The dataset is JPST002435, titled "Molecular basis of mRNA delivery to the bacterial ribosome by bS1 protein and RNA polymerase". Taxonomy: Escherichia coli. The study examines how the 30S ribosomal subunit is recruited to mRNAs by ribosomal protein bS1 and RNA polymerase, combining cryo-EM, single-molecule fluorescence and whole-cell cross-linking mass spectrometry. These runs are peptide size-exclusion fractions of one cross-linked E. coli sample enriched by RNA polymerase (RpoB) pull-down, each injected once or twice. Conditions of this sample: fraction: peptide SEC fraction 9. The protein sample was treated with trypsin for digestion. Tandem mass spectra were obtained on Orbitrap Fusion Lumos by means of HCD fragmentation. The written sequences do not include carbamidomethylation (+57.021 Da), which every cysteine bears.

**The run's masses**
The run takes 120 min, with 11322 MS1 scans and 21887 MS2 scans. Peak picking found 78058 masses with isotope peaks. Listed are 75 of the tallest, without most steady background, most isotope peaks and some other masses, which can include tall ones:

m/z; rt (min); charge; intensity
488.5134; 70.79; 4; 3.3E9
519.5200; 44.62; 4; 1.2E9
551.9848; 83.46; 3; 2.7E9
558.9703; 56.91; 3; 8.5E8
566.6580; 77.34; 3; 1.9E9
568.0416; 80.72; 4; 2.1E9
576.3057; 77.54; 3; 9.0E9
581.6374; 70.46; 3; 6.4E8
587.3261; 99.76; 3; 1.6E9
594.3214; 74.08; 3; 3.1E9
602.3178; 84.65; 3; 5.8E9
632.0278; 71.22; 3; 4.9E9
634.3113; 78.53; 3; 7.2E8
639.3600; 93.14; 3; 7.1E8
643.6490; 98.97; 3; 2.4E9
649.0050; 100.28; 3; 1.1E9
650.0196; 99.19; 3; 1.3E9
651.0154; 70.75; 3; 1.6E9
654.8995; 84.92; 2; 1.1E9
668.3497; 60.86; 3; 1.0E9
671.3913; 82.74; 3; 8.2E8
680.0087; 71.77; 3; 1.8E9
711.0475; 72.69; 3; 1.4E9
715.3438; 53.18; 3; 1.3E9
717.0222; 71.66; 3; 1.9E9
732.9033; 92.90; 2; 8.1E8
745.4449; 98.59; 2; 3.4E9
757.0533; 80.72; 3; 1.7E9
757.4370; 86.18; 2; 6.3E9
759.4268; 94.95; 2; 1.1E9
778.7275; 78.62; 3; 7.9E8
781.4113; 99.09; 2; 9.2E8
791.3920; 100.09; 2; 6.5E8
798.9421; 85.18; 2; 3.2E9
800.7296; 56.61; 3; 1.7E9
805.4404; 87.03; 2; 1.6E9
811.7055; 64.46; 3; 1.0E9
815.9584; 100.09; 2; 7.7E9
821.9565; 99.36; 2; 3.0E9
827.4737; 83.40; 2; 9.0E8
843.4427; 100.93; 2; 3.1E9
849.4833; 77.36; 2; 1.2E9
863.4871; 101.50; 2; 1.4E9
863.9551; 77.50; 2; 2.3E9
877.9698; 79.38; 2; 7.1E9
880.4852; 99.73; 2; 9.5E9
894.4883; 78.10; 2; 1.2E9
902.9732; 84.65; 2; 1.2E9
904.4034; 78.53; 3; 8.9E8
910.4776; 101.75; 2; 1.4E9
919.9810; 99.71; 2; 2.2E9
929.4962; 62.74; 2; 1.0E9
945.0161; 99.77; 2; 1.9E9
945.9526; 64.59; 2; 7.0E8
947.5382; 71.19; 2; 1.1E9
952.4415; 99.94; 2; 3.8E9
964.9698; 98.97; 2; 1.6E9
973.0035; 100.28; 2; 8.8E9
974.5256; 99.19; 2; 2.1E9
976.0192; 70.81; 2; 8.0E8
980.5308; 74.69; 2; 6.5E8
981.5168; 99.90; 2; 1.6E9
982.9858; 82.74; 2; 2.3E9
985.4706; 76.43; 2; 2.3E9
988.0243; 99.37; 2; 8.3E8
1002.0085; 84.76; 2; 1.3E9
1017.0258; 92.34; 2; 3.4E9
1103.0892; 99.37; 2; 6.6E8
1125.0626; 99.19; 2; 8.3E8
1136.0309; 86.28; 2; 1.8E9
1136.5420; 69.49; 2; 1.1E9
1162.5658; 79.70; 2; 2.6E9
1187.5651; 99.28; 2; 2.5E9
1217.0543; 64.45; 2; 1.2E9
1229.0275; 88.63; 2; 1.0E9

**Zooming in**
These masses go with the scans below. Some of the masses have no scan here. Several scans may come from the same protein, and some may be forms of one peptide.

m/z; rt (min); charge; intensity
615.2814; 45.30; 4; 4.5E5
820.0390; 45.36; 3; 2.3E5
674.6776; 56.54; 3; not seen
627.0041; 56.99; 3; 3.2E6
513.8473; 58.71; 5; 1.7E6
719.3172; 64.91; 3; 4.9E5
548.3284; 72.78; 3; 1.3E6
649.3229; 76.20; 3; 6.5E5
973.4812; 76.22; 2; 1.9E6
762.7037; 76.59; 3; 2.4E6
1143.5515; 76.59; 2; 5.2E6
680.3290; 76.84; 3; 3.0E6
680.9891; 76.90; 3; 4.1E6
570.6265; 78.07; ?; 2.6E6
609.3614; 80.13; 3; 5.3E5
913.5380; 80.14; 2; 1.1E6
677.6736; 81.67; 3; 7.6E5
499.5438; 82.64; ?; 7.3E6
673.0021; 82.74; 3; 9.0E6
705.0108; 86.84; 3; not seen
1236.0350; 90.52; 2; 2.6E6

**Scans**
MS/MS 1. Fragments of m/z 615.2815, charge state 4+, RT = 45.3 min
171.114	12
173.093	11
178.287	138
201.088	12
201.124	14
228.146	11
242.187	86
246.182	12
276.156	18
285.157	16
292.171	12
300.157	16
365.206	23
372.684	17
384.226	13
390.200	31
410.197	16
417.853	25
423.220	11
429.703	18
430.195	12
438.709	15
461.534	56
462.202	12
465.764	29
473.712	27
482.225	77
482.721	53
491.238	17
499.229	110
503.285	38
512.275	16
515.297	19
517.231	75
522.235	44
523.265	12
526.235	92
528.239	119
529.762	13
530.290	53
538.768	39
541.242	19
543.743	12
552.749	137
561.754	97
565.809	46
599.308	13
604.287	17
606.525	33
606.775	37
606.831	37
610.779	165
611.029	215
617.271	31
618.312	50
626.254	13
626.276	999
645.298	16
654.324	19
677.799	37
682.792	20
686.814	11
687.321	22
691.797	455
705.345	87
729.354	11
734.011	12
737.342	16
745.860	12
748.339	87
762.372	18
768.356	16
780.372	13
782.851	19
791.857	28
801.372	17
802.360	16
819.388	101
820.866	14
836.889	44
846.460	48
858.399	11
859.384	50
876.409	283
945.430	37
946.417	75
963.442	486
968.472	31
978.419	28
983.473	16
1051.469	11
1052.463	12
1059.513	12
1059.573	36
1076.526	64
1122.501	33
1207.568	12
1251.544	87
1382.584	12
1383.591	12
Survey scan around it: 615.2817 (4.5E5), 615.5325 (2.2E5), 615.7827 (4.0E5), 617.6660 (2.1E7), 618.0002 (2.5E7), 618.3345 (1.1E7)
Peptide candidates:
#1 RAHFSYSDSAEMLSGNSDLNEK (99%)
From: Chromosome partition protein MukB (mukB, P22523)
Interpreted peaks: 173.093: int AE-CO | 201.088: int AE | 201.124: int LS | 228.146: b2 | 276.156: y2 | 300.157: b5 2+ | 365.206: b3 | 372.684: b6-H2O 2+ | 390.200: y3 | 410.197: y7 2+ | 417.853: b11 3+ | 429.703: y8-H2O 2+ | 430.195: y8-NH3 2+ | 438.709: y8 2+ | 461.534: b12 3+ | 473.712: b8-H2O 2+ | 482.225: y9 2+ | 482.721: b8 2+ | 499.229: b13 3+ | 503.285: y4 | 512.275: b4 | 517.231: b9-H2O 2+ | 526.235: b9 2+ | 528.239: b14 3+ | 529.762: y10-H2O 2+ | 538.768: y10 2+ | 552.749: b10-H2O 2+ | 561.754: b10 2+ | 599.308: b5 | 604.287: y11 2+ | 610.779: prec-H2O 4+ | 611.029: prec-NH3 4+ | 617.271: b11-H2O 2+ | 618.312: y5 | 626.276: b11 2+ | 682.792: b12-H2O 2+ | 691.797: b12 2+ | 705.345: y6 | 748.339: b13 2+ | 762.372: b6 | 782.851: b14-H2O 2+ | 791.857: b14 2+ | 801.372: y7-H2O | 802.360: y7-NH3 | 819.388: y7 | 858.399: y8-H2O | 859.384: y8-NH3 | 876.409: y8 | 945.430: y9-H2O | 946.417: b8-H2O | 963.442: y9 | 978.419: b18 2+ | 1051.469: b9 | 1052.463: b9 13C | 1076.526: y10 | 1122.501: b10 | 1207.568: y11 | 1251.544: b11 | 1382.584: b12 | 1383.591: b12 13C

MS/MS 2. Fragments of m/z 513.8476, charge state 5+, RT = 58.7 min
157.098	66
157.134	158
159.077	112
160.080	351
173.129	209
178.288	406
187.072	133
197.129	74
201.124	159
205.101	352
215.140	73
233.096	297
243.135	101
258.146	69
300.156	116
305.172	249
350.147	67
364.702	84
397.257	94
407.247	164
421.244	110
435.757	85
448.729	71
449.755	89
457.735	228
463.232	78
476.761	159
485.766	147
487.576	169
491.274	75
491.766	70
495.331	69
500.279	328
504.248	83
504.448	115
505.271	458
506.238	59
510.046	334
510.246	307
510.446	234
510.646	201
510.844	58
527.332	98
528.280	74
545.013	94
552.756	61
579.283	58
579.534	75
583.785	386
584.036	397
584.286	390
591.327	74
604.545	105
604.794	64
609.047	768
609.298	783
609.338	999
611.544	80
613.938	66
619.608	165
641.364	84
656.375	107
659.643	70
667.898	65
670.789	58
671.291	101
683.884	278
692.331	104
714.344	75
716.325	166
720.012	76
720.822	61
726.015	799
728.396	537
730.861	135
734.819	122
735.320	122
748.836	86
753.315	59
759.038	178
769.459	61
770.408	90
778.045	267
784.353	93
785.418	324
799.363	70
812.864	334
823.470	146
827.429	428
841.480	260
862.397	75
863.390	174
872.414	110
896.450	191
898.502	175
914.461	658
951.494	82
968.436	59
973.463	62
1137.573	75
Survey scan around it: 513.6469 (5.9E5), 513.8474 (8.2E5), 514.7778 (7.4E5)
Peptide candidates:
#1 MTGVTVDREDWHWDQVPDHLK via the M+1 peak (99%)
From: ATP-dependent RNA helicase HrpA (hrpA, P43329)
Interpreted peaks: 205.101: a2 | 233.096: b2 | 258.146: int TGV | 305.172: y5 2+ | 350.147: int PDH | 397.257: y3 | 463.232: int PDHL | 487.576: y11 3+ | 510.046: prec-H2O 5+ | 510.246: prec-NH3 5+ | 510.446: prec-NH3 5+ 13C | 510.646: prec-NH3 5+ 13C2 | 510.844: prec-NH3 5+ 13C3 | 552.756: b10 2+ | 591.327: y5-H2O | 609.338: y5 | 619.608: b15 3+ | 692.331: y16 3+ | 726.015: y17 3+ | 730.861: y11 2+ | 759.038: y18 3+ | 778.045: y19 3+ | 951.494: y8 | 1137.573: y9

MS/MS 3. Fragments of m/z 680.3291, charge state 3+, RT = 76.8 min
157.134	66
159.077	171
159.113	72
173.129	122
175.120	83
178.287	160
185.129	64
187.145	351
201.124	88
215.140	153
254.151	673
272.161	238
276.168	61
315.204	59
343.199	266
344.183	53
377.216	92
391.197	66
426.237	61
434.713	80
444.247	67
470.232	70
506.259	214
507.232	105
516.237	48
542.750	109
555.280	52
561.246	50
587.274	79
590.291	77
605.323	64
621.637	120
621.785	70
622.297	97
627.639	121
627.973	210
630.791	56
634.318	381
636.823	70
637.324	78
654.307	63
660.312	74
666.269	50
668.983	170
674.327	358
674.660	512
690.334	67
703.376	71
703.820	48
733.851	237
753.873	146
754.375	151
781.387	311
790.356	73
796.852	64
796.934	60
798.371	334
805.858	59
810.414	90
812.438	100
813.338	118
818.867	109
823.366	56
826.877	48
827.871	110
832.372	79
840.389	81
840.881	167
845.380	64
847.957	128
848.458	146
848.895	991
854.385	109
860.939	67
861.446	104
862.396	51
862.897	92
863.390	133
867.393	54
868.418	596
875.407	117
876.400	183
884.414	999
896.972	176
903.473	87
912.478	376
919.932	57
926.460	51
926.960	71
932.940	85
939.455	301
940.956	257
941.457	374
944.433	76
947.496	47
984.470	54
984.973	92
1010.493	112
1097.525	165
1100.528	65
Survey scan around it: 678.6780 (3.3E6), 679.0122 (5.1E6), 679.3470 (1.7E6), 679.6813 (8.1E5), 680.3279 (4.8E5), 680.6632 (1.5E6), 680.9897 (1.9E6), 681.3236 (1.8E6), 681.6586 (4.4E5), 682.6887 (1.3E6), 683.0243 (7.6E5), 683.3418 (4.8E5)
Peptide candidates: no confident match

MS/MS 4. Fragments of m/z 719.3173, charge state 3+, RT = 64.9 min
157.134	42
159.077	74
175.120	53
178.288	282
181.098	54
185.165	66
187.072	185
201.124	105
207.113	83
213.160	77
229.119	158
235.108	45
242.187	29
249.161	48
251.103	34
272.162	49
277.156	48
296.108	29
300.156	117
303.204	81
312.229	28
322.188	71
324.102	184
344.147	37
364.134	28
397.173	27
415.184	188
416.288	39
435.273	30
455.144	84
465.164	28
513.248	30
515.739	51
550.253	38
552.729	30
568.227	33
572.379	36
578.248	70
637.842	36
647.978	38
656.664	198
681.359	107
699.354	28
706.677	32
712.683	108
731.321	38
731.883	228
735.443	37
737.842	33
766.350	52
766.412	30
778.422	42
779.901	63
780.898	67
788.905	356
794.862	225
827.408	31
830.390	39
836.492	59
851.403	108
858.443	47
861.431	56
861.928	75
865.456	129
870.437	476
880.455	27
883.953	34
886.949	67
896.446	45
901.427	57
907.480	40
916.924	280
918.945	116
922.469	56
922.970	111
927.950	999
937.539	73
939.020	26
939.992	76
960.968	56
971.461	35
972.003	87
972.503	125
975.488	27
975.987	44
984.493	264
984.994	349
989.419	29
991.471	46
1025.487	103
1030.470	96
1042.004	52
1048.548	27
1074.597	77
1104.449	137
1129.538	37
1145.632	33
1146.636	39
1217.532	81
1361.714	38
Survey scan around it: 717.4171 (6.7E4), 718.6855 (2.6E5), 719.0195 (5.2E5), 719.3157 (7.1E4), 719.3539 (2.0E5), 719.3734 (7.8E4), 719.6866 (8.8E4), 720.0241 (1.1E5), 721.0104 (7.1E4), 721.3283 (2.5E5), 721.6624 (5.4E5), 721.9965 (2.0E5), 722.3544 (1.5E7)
Peptide candidates:
#1 YCMIGGASVIN[Deamidated]GHMEICDK (90%)
From: UDP-3-O-(3-hydroxymyristoyl)glucosamine N-acyltransferase (lpxD, P65323)
Interpreted peaks: 296.108: a2 | 324.102: b2 | 455.144: b3 | 552.729: y9 2+ | 568.227: b4 | 737.842: y13 2+ | 766.350: y14 2+ | 794.862: y15 2+ | 851.403: y16 2+ | 916.924: y17 2+ | 989.419: y8 | 1104.449: y9 | 1217.532: y10

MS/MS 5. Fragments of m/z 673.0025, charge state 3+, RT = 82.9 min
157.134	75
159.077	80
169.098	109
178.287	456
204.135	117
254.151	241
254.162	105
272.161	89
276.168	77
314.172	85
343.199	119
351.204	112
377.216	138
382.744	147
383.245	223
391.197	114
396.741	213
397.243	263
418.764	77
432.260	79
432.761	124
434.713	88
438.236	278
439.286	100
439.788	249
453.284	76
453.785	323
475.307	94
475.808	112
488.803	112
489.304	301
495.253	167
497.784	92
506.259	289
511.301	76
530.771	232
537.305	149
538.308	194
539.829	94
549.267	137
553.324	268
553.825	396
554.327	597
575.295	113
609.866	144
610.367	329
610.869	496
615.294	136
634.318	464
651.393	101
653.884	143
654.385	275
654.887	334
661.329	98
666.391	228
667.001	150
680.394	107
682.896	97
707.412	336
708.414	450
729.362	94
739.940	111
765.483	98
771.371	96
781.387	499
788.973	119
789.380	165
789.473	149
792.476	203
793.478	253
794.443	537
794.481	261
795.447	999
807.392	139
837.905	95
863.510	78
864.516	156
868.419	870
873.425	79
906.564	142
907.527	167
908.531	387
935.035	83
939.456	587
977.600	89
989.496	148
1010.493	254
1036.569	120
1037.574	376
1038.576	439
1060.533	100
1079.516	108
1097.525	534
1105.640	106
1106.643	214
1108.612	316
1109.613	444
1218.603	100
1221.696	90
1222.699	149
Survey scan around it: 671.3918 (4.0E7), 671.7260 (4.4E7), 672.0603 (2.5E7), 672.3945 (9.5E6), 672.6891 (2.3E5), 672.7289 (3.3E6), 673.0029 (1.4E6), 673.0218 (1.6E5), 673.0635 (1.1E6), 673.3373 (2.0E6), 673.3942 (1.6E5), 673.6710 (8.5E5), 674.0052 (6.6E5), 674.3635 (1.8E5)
Peptide candidates:
#1 ASLATESFISAASFQETTR (99%)
From: DNA-directed RNA polymerase subunit beta' (rpoC, P0A8T8)
Interpreted peaks: 159.077: b2 | 254.151: b3-H2O | 272.161: b3 | 276.168: y2 | 343.199: b4 | 377.216: y3 | 391.197: y6 2+ | 434.713: y7 2+ | 506.259: y4 | 549.267: y10 2+ | 634.318: y5 | 667.001: prec-H2O 3+ | 781.387: y6 | 789.380: b8-H2O | 807.392: b8 | 837.905: y15 2+ | 868.419: y7 | 873.425: y16 2+ | 939.456: y8 | 989.496: b10-H2O | 1010.493: y9 | 1060.533: b11-H2O | 1079.516: y10-H2O | 1097.525: y10 | 1218.603: b13-H2O

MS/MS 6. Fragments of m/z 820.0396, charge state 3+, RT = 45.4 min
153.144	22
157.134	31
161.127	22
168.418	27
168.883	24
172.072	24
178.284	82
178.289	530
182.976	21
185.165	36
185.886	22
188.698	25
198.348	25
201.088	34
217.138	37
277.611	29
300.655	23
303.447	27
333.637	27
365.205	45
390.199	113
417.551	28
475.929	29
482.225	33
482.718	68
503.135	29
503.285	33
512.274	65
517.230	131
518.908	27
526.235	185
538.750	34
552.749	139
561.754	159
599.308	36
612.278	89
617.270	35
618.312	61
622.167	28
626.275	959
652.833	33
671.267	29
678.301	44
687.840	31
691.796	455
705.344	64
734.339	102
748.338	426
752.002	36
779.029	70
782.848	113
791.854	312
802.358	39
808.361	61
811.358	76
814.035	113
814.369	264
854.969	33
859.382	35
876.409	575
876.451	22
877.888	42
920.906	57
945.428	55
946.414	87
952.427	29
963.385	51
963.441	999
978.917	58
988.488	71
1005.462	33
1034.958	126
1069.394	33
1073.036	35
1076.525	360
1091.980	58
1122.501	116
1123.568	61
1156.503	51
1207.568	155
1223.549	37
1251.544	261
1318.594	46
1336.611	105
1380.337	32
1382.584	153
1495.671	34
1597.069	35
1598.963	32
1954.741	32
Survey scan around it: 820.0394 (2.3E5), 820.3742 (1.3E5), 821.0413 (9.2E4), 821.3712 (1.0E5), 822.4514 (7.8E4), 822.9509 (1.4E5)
Same neutral mass as scan 1, in a different charge state and at about the same time. Shared peaks include scan 1's y4, y5, y6, y8, y9, y9 2+, y10 and y11.
Peptide candidates:
#1 RAHFSYSDSAEMLSGNSDLNEK (99%)
From: Chromosome partition protein MukB (mukB, P22523)
Interpreted peaks: 172.072: int GN | 201.088: int AE | 300.655: y5-H2O 2+ | 365.205: b3 | 390.199: y3 | 482.225: y9 2+ | 482.718: b8 2+ | 503.285: y4 | 512.274: b4 | 517.230: b9-H2O 2+ | 526.235: b9 2+ | 552.749: b10-H2O 2+ | 561.754: b10 2+ | 599.308: b5 | 617.270: b11-H2O 2+ | 618.312: y5 | 626.275: b11 2+ | 691.796: b12 2+ | 705.344: y6 | 748.338: b13 2+ | 782.848: b14-H2O 2+ | 791.854: b14 2+ | 802.358: y7-NH3 | 811.358: b15-H2O 2+ | 814.035: prec-H2O 3+ | 814.369: prec-NH3 3+ | 859.382: y8-NH3 | 876.409: y8 | 920.906: b17 2+ | 945.428: y9-H2O | 946.414: b8-H2O | 963.441: y9 | 1034.958: b19 2+ | 1076.525: y10 | 1091.980: b20 2+ | 1122.501: b10 | 1156.503: b21 2+ | 1207.568: y11 | 1223.549: a11 | 1251.544: b11 | 1318.594: y12-H2O | 1336.611: y12 | 1382.584: b12 | 1495.671: b13

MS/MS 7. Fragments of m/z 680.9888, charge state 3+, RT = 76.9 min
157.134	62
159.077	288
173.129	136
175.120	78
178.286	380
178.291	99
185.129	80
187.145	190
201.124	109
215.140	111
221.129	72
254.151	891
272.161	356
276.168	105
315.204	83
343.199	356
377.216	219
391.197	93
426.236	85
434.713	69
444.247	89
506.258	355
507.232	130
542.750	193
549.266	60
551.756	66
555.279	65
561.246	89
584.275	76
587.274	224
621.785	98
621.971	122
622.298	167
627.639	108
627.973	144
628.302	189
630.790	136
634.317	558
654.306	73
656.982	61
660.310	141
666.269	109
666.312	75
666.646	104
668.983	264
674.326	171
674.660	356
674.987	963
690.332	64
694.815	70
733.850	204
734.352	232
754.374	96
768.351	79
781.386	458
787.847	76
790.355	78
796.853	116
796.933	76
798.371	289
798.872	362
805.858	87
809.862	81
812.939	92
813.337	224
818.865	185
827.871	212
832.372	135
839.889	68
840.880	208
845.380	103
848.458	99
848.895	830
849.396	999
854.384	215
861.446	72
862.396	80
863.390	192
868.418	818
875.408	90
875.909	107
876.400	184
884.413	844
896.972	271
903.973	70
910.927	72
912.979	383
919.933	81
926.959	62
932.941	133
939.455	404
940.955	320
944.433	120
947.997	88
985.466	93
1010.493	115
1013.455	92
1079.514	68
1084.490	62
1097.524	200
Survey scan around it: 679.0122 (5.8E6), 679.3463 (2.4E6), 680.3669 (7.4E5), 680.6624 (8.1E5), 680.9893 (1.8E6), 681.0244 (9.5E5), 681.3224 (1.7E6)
Against scan 5, this peptide measures about 23.96 Da heavier. Recurring here: scan 5's y6, y6 2+, y7, y7 2+, y8, y9, y10 and y10 2+.
Peptide candidates:
#1 ASLATESFISAASFQETTR plus an aluminium ion in place of three protons (+23.958 Da), site not determined (90%)
From: DNA-directed RNA polymerase subunit beta' (rpoC, P0A8T8)
Interpreted peaks: 157.134: int LA-CO | 159.077: b2 | 173.129: int SL-CO | 175.120: y1 | 185.129: int LA | 201.124: int SL | 254.151: b3-H2O | 272.161: b3 | 276.168: y2 | 315.204: a4 | 343.199: b4 | 377.216: y3 | 391.197: y6 2+ | 426.236: b5-H2O | 434.713: y7 2+ | 444.247: b5 | 506.258: y4 | 549.266: y10 2+ | 628.302: y17 3+ | 634.317: y5 | 666.269: b7-H2O | 674.987: prec-H2O 3+ | 781.386: y6 | 790.355: y14-H2O 2+ | 813.337: b8-H2O | 840.880: y15-H2O 2+ | 868.418: y7 | 876.400: y16-H2O 2+ | 932.941: y17-H2O 2+ | 939.455: y8 | 944.433: b9 | 985.466: y18 2+ | 1010.493: y9 | 1013.455: b10-H2O | 1079.514: y10-H2O | 1084.490: b11-H2O | 1097.524: y10

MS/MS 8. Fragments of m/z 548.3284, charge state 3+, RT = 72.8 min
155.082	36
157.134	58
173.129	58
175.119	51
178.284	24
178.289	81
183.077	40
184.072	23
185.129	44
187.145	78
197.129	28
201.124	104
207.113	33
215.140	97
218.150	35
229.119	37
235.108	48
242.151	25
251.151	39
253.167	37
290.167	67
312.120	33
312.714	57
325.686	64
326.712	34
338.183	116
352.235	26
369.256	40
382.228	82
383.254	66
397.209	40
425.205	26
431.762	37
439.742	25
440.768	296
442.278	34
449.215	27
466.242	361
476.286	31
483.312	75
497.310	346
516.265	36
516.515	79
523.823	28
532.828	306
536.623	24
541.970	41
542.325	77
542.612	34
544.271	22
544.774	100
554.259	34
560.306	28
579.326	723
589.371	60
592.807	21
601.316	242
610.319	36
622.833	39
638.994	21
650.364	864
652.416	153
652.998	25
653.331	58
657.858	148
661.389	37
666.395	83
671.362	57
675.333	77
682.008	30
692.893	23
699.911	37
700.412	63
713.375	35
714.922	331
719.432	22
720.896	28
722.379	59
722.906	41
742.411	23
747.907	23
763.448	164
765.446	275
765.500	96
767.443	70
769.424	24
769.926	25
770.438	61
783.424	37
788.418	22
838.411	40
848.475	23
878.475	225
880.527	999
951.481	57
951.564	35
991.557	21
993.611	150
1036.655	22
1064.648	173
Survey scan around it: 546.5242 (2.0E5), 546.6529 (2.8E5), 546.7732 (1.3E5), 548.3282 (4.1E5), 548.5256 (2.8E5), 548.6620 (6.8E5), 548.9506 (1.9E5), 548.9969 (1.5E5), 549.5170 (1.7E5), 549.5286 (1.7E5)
Peptide candidates:
#1 LTARPILDIALQYR (99%)
From: Right origin-binding protein (rob, P0ACI1)
Interpreted peaks: 157.134: int IA-CO | 175.119: y1 | 185.129: int IA | 187.145: a2 | 197.129: b2-H2O | 201.124: int LD-CO | 215.140: b2 | 229.119: int LD | 242.151: int LQ | 290.167: y4 2+ | 325.686: y5 2+ | 326.712: b6 2+ | 338.183: y2 | 382.228: y6 2+ | 383.254: b7 2+ | 431.762: b8-H2O 2+ | 439.742: y7 2+ | 440.768: b8 2+ | 442.278: b4 | 449.215: y3-NH3 | 466.242: y3 | 497.310: b9 2+ | 523.823: b10-H2O 2+ | 532.828: b10 2+ | 542.325: prec-H2O 3+ | 579.326: y4 | 589.371: b11 2+ | 650.364: y5 | 652.416: b6 | 714.922: y12 2+ | 763.448: y6 | 765.446: y13 2+ | 765.500: b7 | 878.475: y7 | 880.527: b8 | 991.557: y8 | 993.611: b9 | 1036.655: a10 | 1064.648: b10

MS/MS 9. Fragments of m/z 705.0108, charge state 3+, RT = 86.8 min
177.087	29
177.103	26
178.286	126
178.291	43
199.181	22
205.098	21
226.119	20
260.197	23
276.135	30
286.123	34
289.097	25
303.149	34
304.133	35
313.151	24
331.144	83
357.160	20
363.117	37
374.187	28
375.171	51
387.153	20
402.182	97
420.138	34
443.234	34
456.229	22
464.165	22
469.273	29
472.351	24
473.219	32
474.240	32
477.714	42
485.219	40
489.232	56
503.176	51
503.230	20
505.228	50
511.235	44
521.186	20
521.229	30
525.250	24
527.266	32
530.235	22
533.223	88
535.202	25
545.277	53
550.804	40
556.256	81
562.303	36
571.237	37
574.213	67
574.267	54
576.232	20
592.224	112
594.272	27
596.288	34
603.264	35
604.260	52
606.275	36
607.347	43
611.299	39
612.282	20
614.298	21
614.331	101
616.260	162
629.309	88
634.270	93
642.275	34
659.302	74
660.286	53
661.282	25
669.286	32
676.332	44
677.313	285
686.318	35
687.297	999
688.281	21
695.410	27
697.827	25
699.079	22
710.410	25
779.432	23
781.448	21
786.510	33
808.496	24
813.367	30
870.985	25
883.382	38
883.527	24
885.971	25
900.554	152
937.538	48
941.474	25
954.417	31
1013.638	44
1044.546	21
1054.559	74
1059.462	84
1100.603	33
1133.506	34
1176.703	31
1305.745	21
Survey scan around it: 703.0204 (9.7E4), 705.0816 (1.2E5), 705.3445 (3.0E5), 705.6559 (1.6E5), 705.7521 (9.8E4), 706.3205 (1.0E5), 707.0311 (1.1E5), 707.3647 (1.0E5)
Peptide candidates:
#1 GFAPQLPETLPGTDEAPSQAS (90%)
From: Chromosome partition protein MukB (mukB, P22523)
Interpreted peaks: 177.087: y2 | 177.103: a2 | 205.098: b2 | 276.135: b3 | 489.232: y5 | 614.331: b6 | 941.474: b9 | 1054.559: b10 | 1059.462: y11
Likely co-fragmented peptide: LNKEPIIEYLNSNIVLLK, 3+, precursor 705.08. Ions: 260.197: y2 | 472.351: y4 | 695.410: b6 | 786.510: y7 | 808.496: b7 | 900.554: y8 | 937.538: b8 | 1013.638: y9 | 1100.603: b9 | 1176.703: y10 | 1305.745: y11

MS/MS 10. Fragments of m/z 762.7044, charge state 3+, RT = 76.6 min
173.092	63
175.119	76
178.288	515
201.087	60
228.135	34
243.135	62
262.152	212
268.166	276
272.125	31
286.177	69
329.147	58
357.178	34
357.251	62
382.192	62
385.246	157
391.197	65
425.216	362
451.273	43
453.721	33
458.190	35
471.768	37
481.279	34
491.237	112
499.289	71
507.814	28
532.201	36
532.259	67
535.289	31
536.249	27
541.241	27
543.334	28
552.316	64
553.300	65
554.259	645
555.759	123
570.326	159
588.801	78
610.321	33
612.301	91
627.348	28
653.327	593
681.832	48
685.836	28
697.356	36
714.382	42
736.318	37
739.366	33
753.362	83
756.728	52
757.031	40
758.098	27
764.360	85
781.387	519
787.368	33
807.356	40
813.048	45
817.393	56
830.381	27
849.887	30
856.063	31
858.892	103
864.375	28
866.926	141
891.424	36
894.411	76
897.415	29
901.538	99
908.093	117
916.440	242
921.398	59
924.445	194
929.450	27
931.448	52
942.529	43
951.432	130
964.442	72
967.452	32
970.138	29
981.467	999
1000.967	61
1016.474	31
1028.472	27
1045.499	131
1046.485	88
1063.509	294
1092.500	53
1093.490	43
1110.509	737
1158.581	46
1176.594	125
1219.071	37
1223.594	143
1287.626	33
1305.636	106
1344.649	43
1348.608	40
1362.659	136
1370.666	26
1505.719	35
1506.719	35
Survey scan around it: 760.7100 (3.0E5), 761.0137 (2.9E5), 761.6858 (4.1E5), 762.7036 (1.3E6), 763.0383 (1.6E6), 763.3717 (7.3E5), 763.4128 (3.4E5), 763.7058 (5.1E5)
Peptide candidates:
#1 ATIVNAGSSDFLEGE[Methyl]QVEYSR (90%)
From: DNA-directed RNA polymerase subunit beta' (rpoC, P0A8T8)
Interpreted peaks: 173.092: b2 | 175.119: y1 | 201.087: int GE[Methyl] | 228.135: int QV | 243.135: int LE | 262.152: y2 | 268.166: b3-H2O | 272.125: int E[Methyl]Q | 286.177: b3 | 329.147: int GE[Methyl]Q | 357.178: int QVE | 357.251: a4 | 382.192: y6-H2O 2+ | 385.246: b4 | 391.197: y6 2+ | 425.216: y3 | 453.721: y7-H2O 2+ | 458.190: int EGE[Methyl]Q | 481.279: b5-H2O | 491.237: y8 2+ | 499.289: b5 | 536.249: y4-H2O | 552.316: b6-H2O | 553.300: b6-NH3 | 554.259: y4 | 555.759: y9 2+ | 570.326: b6 | 610.321: b7-NH3 | 612.301: y10 2+ | 627.348: b7 | 653.327: y5 | 685.836: y11 2+ | 697.356: b8-NH3 | 714.382: b8 | 757.031: prec-NH3 3+ | 764.360: y6-NH3 | 781.387: y6 | 830.381: y14 2+ | 849.887: y15-H2O 2+ | 858.892: y15 2+ | 894.411: y16 2+ | 916.440: b10 | 924.445: y7 | 951.432: y17 2+ | 964.442: y8-NH3 | 981.467: y8 | 1000.967: y18 2+ | 1045.499: b11-H2O | 1046.485: b11-NH3 | 1063.509: b11 | 1092.500: y9-H2O | 1093.490: y9-NH3 | 1110.509: y9 | 1158.581: b12-H2O | 1176.594: b12 | 1223.594: y10 | 1287.626: b13-H2O | 1305.636: b13 | 1344.649: b14-H2O | 1362.659: b14 | 1370.666: y11 | 1505.719: b15 | 1506.719: b15 13C

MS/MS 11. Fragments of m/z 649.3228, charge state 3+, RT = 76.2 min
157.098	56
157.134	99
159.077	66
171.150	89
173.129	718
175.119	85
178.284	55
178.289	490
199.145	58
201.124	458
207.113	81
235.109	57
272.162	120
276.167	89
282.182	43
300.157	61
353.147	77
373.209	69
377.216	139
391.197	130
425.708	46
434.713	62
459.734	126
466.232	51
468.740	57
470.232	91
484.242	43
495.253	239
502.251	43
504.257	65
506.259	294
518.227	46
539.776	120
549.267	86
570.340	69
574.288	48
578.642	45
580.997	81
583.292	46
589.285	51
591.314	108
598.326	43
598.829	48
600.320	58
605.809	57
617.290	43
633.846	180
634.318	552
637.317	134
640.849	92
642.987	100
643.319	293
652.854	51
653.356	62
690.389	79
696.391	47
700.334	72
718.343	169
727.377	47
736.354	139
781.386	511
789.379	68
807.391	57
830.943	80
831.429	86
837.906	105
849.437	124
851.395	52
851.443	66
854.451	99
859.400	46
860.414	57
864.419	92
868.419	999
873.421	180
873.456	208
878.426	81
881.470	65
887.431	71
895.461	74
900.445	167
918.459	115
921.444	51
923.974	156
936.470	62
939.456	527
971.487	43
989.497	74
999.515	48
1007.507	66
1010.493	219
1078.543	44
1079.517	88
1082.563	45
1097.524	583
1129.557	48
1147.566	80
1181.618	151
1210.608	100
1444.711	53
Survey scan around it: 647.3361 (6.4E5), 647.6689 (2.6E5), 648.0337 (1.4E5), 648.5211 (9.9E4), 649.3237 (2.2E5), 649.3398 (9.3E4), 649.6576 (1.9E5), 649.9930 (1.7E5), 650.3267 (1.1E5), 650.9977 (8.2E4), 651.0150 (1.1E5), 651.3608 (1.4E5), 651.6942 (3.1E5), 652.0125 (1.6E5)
Against scan 5, the neutral mass is about 71.04 Da lighter. The peaks in common include scan 5's y7, y7 2+, y8, y9, y10, y10 2+, y15 2+ and y16 2+. Moved by the same mass: that scan's b3 to 201.124 (b2 here), b4 to 272.162 (b3 here), b8 to 736.354 (b7 here).
Peptide candidates:
#1 SLATESFISAASFQETTR (99%)
From: DNA-directed RNA polymerase subunit beta' (rpoC, P0A8T8)
Interpreted peaks: 159.077: int SA | 173.129: a2 | 175.119: y1 | 201.124: b2 | 207.113: int SF-CO | 235.109: int SF | 272.162: b3 | 276.167: y2 | 373.209: b4 | 377.216: y3 | 391.197: y6 2+ | 425.708: y7-H2O 2+ | 434.713: y7 2+ | 470.232: y8 2+ | 484.242: b5-H2O | 502.251: b5 | 506.259: y4 | 549.267: y10 2+ | 589.285: b6 | 605.809: y11 2+ | 617.290: y5-NH3 | 634.318: y5 | 643.319: prec-H2O 3+ | 718.343: b7-H2O | 736.354: b7 | 781.386: y6 | 831.429: b8-H2O | 837.906: y15 2+ | 849.437: b8 | 851.395: y7-NH3 | 864.419: y16-H2O 2+ | 868.419: y7 | 873.421: y16 2+ | 918.459: b9-H2O | 921.444: y8-H2O | 936.470: b9 | 939.456: y8 | 989.497: b10-H2O | 1007.507: b10 | 1010.493: y9 | 1078.543: b11 | 1079.517: y10-H2O | 1097.524: y10 | 1147.566: b12-H2O | 1210.608: y11 | 1444.711: y13

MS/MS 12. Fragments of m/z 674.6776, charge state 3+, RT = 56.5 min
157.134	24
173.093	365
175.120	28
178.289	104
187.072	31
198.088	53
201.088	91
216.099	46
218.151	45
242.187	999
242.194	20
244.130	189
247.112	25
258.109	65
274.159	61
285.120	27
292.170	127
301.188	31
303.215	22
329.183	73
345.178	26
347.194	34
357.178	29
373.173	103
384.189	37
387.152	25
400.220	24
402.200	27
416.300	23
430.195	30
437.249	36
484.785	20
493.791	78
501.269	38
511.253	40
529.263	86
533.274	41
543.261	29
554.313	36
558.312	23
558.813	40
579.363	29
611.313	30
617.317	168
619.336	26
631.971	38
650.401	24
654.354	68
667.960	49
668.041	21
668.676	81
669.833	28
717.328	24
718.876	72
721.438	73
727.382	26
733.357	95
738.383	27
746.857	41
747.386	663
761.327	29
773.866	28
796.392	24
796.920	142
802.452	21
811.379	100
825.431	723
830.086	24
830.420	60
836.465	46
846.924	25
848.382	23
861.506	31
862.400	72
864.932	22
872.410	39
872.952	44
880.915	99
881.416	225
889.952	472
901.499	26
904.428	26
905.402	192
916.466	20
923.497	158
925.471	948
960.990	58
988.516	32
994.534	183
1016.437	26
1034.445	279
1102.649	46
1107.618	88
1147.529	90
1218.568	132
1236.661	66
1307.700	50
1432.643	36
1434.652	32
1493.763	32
Peptide candidates:
#1 TAAEGVGEAELASDAAYLKR (99%)
From: Ribonuclease G (rng, P0A9J2)
Interpreted peaks: 173.093: b2 | 175.120: y1 | 187.072: int EG | 201.088: int AE | 242.187: int LK | 244.130: b3 | 258.109: int AEG | 303.215: y2 | 345.178: a4 | 357.178: int AEGV | 373.173: b4 | 387.152: int GEAE | 402.200: a5 | 416.300: y3 | 430.195: b5 | 501.269: a6 | 511.253: b6-H2O | 529.263: b6 | 554.313: y10 2+ | 579.363: y4 | 617.317: y18 3+ | 650.401: y5 | 654.354: y12 2+ | 668.676: prec-H2O 3+ | 718.876: y13 2+ | 721.438: y6 | 738.383: y14-H2O 2+ | 747.386: y14 2+ | 796.920: y15 2+ | 825.431: y16 2+ | 836.465: y7 | 889.952: y17 2+ | 916.466: y18-H2O 2+ | 923.497: y8 | 925.471: y18 2+ | 960.990: y19 2+ | 994.534: y9 | 1107.618: y10 | 1236.661: y11 | 1307.700: y12 | 1493.763: y14

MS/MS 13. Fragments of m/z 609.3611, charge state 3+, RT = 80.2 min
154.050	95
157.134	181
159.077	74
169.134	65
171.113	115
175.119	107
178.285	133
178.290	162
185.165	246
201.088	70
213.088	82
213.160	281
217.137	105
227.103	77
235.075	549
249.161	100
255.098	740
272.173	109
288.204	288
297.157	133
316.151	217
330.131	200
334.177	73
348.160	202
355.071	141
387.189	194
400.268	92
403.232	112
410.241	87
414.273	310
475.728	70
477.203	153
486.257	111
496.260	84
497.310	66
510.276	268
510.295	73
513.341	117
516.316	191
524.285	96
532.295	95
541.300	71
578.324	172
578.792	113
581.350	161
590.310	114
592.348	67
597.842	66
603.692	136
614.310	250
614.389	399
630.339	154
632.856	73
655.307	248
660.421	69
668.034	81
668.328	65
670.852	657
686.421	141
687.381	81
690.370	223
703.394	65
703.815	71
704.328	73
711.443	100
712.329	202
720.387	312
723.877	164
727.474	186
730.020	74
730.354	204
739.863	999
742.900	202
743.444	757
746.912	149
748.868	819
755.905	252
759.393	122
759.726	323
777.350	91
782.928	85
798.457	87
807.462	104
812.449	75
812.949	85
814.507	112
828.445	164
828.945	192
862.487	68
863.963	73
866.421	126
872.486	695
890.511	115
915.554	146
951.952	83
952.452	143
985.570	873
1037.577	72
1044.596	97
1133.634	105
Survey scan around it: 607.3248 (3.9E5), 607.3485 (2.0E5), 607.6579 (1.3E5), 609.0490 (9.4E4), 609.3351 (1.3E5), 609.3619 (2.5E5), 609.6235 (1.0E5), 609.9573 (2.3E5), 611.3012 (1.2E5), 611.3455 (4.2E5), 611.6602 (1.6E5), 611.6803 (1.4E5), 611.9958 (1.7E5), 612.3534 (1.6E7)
Peptide candidates:
#1 IVLATNVAETSLTVPGIK (90%)
From: ATP-dependent RNA helicase HrpA (hrpA, P43329)
Interpreted peaks: 185.165: a2 | 213.160: b2 | 414.273: y4 | 513.341: y5 | 603.692: prec-NH3 3+ | 614.389: y6 | 711.443: b7 | 727.474: y7 | 798.457: y16-H2O 2+ | 807.462: y16 2+ | 814.507: y8 | 915.554: y9 | 1044.596: y10
Likely co-fragmented peptide: SDLAVIAAMNHIGVAMGR, 3+, precursor 609.32. Ions: 175.119: y1 | 316.151: b3 | 387.189: b4 | 486.257: b5 | 590.310: y6 | 703.394: y7

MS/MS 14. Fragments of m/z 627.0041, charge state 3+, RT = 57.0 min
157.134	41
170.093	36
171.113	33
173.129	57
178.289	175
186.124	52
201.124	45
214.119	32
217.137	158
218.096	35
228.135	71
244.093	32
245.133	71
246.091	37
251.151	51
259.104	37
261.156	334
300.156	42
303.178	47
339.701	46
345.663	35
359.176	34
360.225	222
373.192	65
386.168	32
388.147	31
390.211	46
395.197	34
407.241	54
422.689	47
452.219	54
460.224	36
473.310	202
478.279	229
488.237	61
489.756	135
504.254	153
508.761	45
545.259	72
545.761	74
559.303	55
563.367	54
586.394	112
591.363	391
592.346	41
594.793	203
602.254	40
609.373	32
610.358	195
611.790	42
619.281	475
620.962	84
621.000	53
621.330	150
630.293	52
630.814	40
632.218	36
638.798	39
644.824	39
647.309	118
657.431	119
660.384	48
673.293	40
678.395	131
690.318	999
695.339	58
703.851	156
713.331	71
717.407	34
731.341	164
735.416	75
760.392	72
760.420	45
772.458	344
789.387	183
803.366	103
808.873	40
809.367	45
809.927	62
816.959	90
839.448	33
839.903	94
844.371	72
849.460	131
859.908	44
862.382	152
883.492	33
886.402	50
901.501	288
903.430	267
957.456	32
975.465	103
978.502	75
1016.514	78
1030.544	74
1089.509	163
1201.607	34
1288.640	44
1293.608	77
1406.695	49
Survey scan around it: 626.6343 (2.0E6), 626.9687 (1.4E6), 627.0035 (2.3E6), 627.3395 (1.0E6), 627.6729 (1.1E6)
Peptide candidates:
#1 HIGVAISGNEEDALLVNK (99%)
From: Universal stress protein D (uspD, P67090)
Interpreted peaks: 171.113: int IG | 173.129: int IS-CO | 186.124: int VN-CO | 201.124: int IS | 214.119: int VN | 228.135: int GVA | 244.093: int NE | 251.151: b2 | 259.104: int SGN | 261.156: y2 | 300.156: int DAL | 339.701: b7 2+ | 360.225: y3 | 388.147: int SGNE | 407.241: b4 | 473.310: y4 | 478.279: b5 | 489.756: b10 2+ | 545.761: b11-NH3 2+ | 563.367: a6 | 586.394: y5 | 591.363: b6 | 611.790: b12 2+ | 621.000: prec-H2O 3+ | 621.330: prec-NH3 3+ | 638.798: b13-NH3 2+ | 644.824: y12 2+ | 647.309: b13 2+ | 657.431: y6 | 660.384: b7-H2O | 678.395: b7 | 695.339: b14-NH3 2+ | 703.851: b14 2+ | 717.407: b8-H2O | 735.416: b8 | 760.392: b15 2+ | 772.458: y7 | 809.927: b16 2+ | 849.460: b9 | 883.492: y8-H2O | 901.501: y8 | 978.502: b10 | 1030.544: y9 | 1201.607: y11 | 1288.640: y12 | 1293.608: b13 | 1406.695: b14
Likely co-fragmented peptide: MIQEQTMLNVADNSGAR, 3+, precursor 626.64. Ions: 245.133: b2 | 303.178: y3 | 373.192: b3 | 390.211: y4 | 504.254: y5 | 619.281: y6 | 630.293: b5 | 690.318: y7 | 731.341: b6 | 789.387: y8 | 862.382: b7 | 903.430: y9 | 975.465: b8 | 1016.514: y10 | 1089.509: b9

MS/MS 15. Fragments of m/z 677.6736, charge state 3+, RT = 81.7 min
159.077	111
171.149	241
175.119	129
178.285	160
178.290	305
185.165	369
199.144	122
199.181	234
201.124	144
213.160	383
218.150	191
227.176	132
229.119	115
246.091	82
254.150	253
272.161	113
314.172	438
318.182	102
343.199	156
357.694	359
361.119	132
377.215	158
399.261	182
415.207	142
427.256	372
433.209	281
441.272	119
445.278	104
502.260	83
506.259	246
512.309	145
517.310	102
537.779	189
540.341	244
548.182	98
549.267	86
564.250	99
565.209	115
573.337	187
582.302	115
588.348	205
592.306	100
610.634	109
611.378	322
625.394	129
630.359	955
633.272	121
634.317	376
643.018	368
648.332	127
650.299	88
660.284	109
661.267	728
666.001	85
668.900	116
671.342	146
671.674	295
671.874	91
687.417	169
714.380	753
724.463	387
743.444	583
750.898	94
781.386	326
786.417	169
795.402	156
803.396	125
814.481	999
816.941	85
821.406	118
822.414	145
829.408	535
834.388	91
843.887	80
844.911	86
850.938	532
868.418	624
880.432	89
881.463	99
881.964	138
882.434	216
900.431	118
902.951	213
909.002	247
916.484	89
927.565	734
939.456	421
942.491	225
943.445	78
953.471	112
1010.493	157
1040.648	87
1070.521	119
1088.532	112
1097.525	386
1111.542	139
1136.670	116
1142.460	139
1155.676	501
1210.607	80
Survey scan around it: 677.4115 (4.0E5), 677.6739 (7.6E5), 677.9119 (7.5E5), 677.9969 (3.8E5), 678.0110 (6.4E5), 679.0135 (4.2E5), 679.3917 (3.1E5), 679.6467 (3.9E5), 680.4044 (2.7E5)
Compared with scan 5, this peptide measures about 14.01 Da heavier. The peaks in common include scan 5's y4, y5, y6, y7, y8, y9, y10 and y10 2+. Shifted by that mass, divided by the ion's charge: scan 5's b8 to 821.406, y15 2+ to 844.911, y16 2+ to 880.432.
Peptide candidates:
#1 ASLATE[Methyl]SFISAASFQETTR (85%)
From: DNA-directed RNA polymerase subunit beta' (rpoC, P0A8T8)
Interpreted peaks: 159.077: b2 | 175.119: y1 | 254.150: b3-H2O | 272.161: b3 | 343.199: b4 | 377.215: y3 | 506.259: y4 | 549.267: y10 2+ | 634.317: y5 | 671.674: prec-H2O 3+ | 781.386: y6 | 803.396: b8-H2O | 821.406: b8 | 844.911: y15 2+ | 868.418: y7 | 880.432: y16 2+ | 916.484: b9-H2O | 939.456: y8 | 1010.493: y9 | 1097.525: y10 | 1210.607: y11

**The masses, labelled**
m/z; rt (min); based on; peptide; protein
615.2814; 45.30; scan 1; RAHFSYSDSAEMLSGNSDLNEK; mukB
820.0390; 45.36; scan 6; RAHFSYSDSAEMLSGNSDLNEK; mukB
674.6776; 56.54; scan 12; TAAEGVGEAELASDAAYLKR; rng
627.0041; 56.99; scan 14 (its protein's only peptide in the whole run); HIGVAISGNEEDALLVNK; uspD (rests on one peptide)
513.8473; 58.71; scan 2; MTGVTVDREDWHWDQVPDHLK via the M+1 peak; hrpA
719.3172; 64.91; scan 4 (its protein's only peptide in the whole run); YCMIGGASVIN[Deamidated]GHMEICDK; lpxD (rests on one peptide)
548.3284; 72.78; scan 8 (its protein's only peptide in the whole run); LTARPILDIALQYR; rob (rests on one peptide)
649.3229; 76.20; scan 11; SLATESFISAASFQETTR; rpoC
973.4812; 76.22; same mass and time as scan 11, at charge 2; SLATESFISAASFQETTR; rpoC
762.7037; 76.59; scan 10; ATIVNAGSSDFLEGE[Methyl]QVEYSR; rpoC
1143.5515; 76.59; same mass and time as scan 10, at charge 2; ATIVNAGSSDFLEGE[Methyl]QVEYSR; rpoC
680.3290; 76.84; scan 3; unlabelled; -
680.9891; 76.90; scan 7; ASLATESFISAASFQETTR with an aluminium ion in place of three protons (+23.958 Da); the site is not settled; rpoC
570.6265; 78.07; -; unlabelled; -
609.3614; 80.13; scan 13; IVLATNVAETSLTVPGIK; hrpA
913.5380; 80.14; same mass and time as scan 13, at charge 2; IVLATNVAETSLTVPGIK; hrpA
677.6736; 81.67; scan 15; ASLATE[Methyl]SFISAASFQETTR; rpoC
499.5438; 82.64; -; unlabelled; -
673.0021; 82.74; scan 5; ASLATESFISAASFQETTR; rpoC
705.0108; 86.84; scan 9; GFAPQLPETLPGTDEAPSQAS; mukB
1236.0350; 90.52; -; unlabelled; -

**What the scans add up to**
- Scans 1, 6 and 9: 2 peptides of Chromosome partition protein MukB (mukB, P22523). These scans cover residues 967-988 and 1466-1486 of its 1486 residues.
- Scans 2 and 13: 2 peptides of ATP-dependent RNA helicase HrpA (hrpA, P43329). These scans cover residues 344-361 and 950-970 of its 1300 residues.
- Scans 5, 7, 10, 11 and 15: 3 peptides of DNA-directed RNA polymerase subunit beta' (rpoC, P0A8T8). These scans cover residues 1264-1284 and 1312-1330 of its 1407 residues.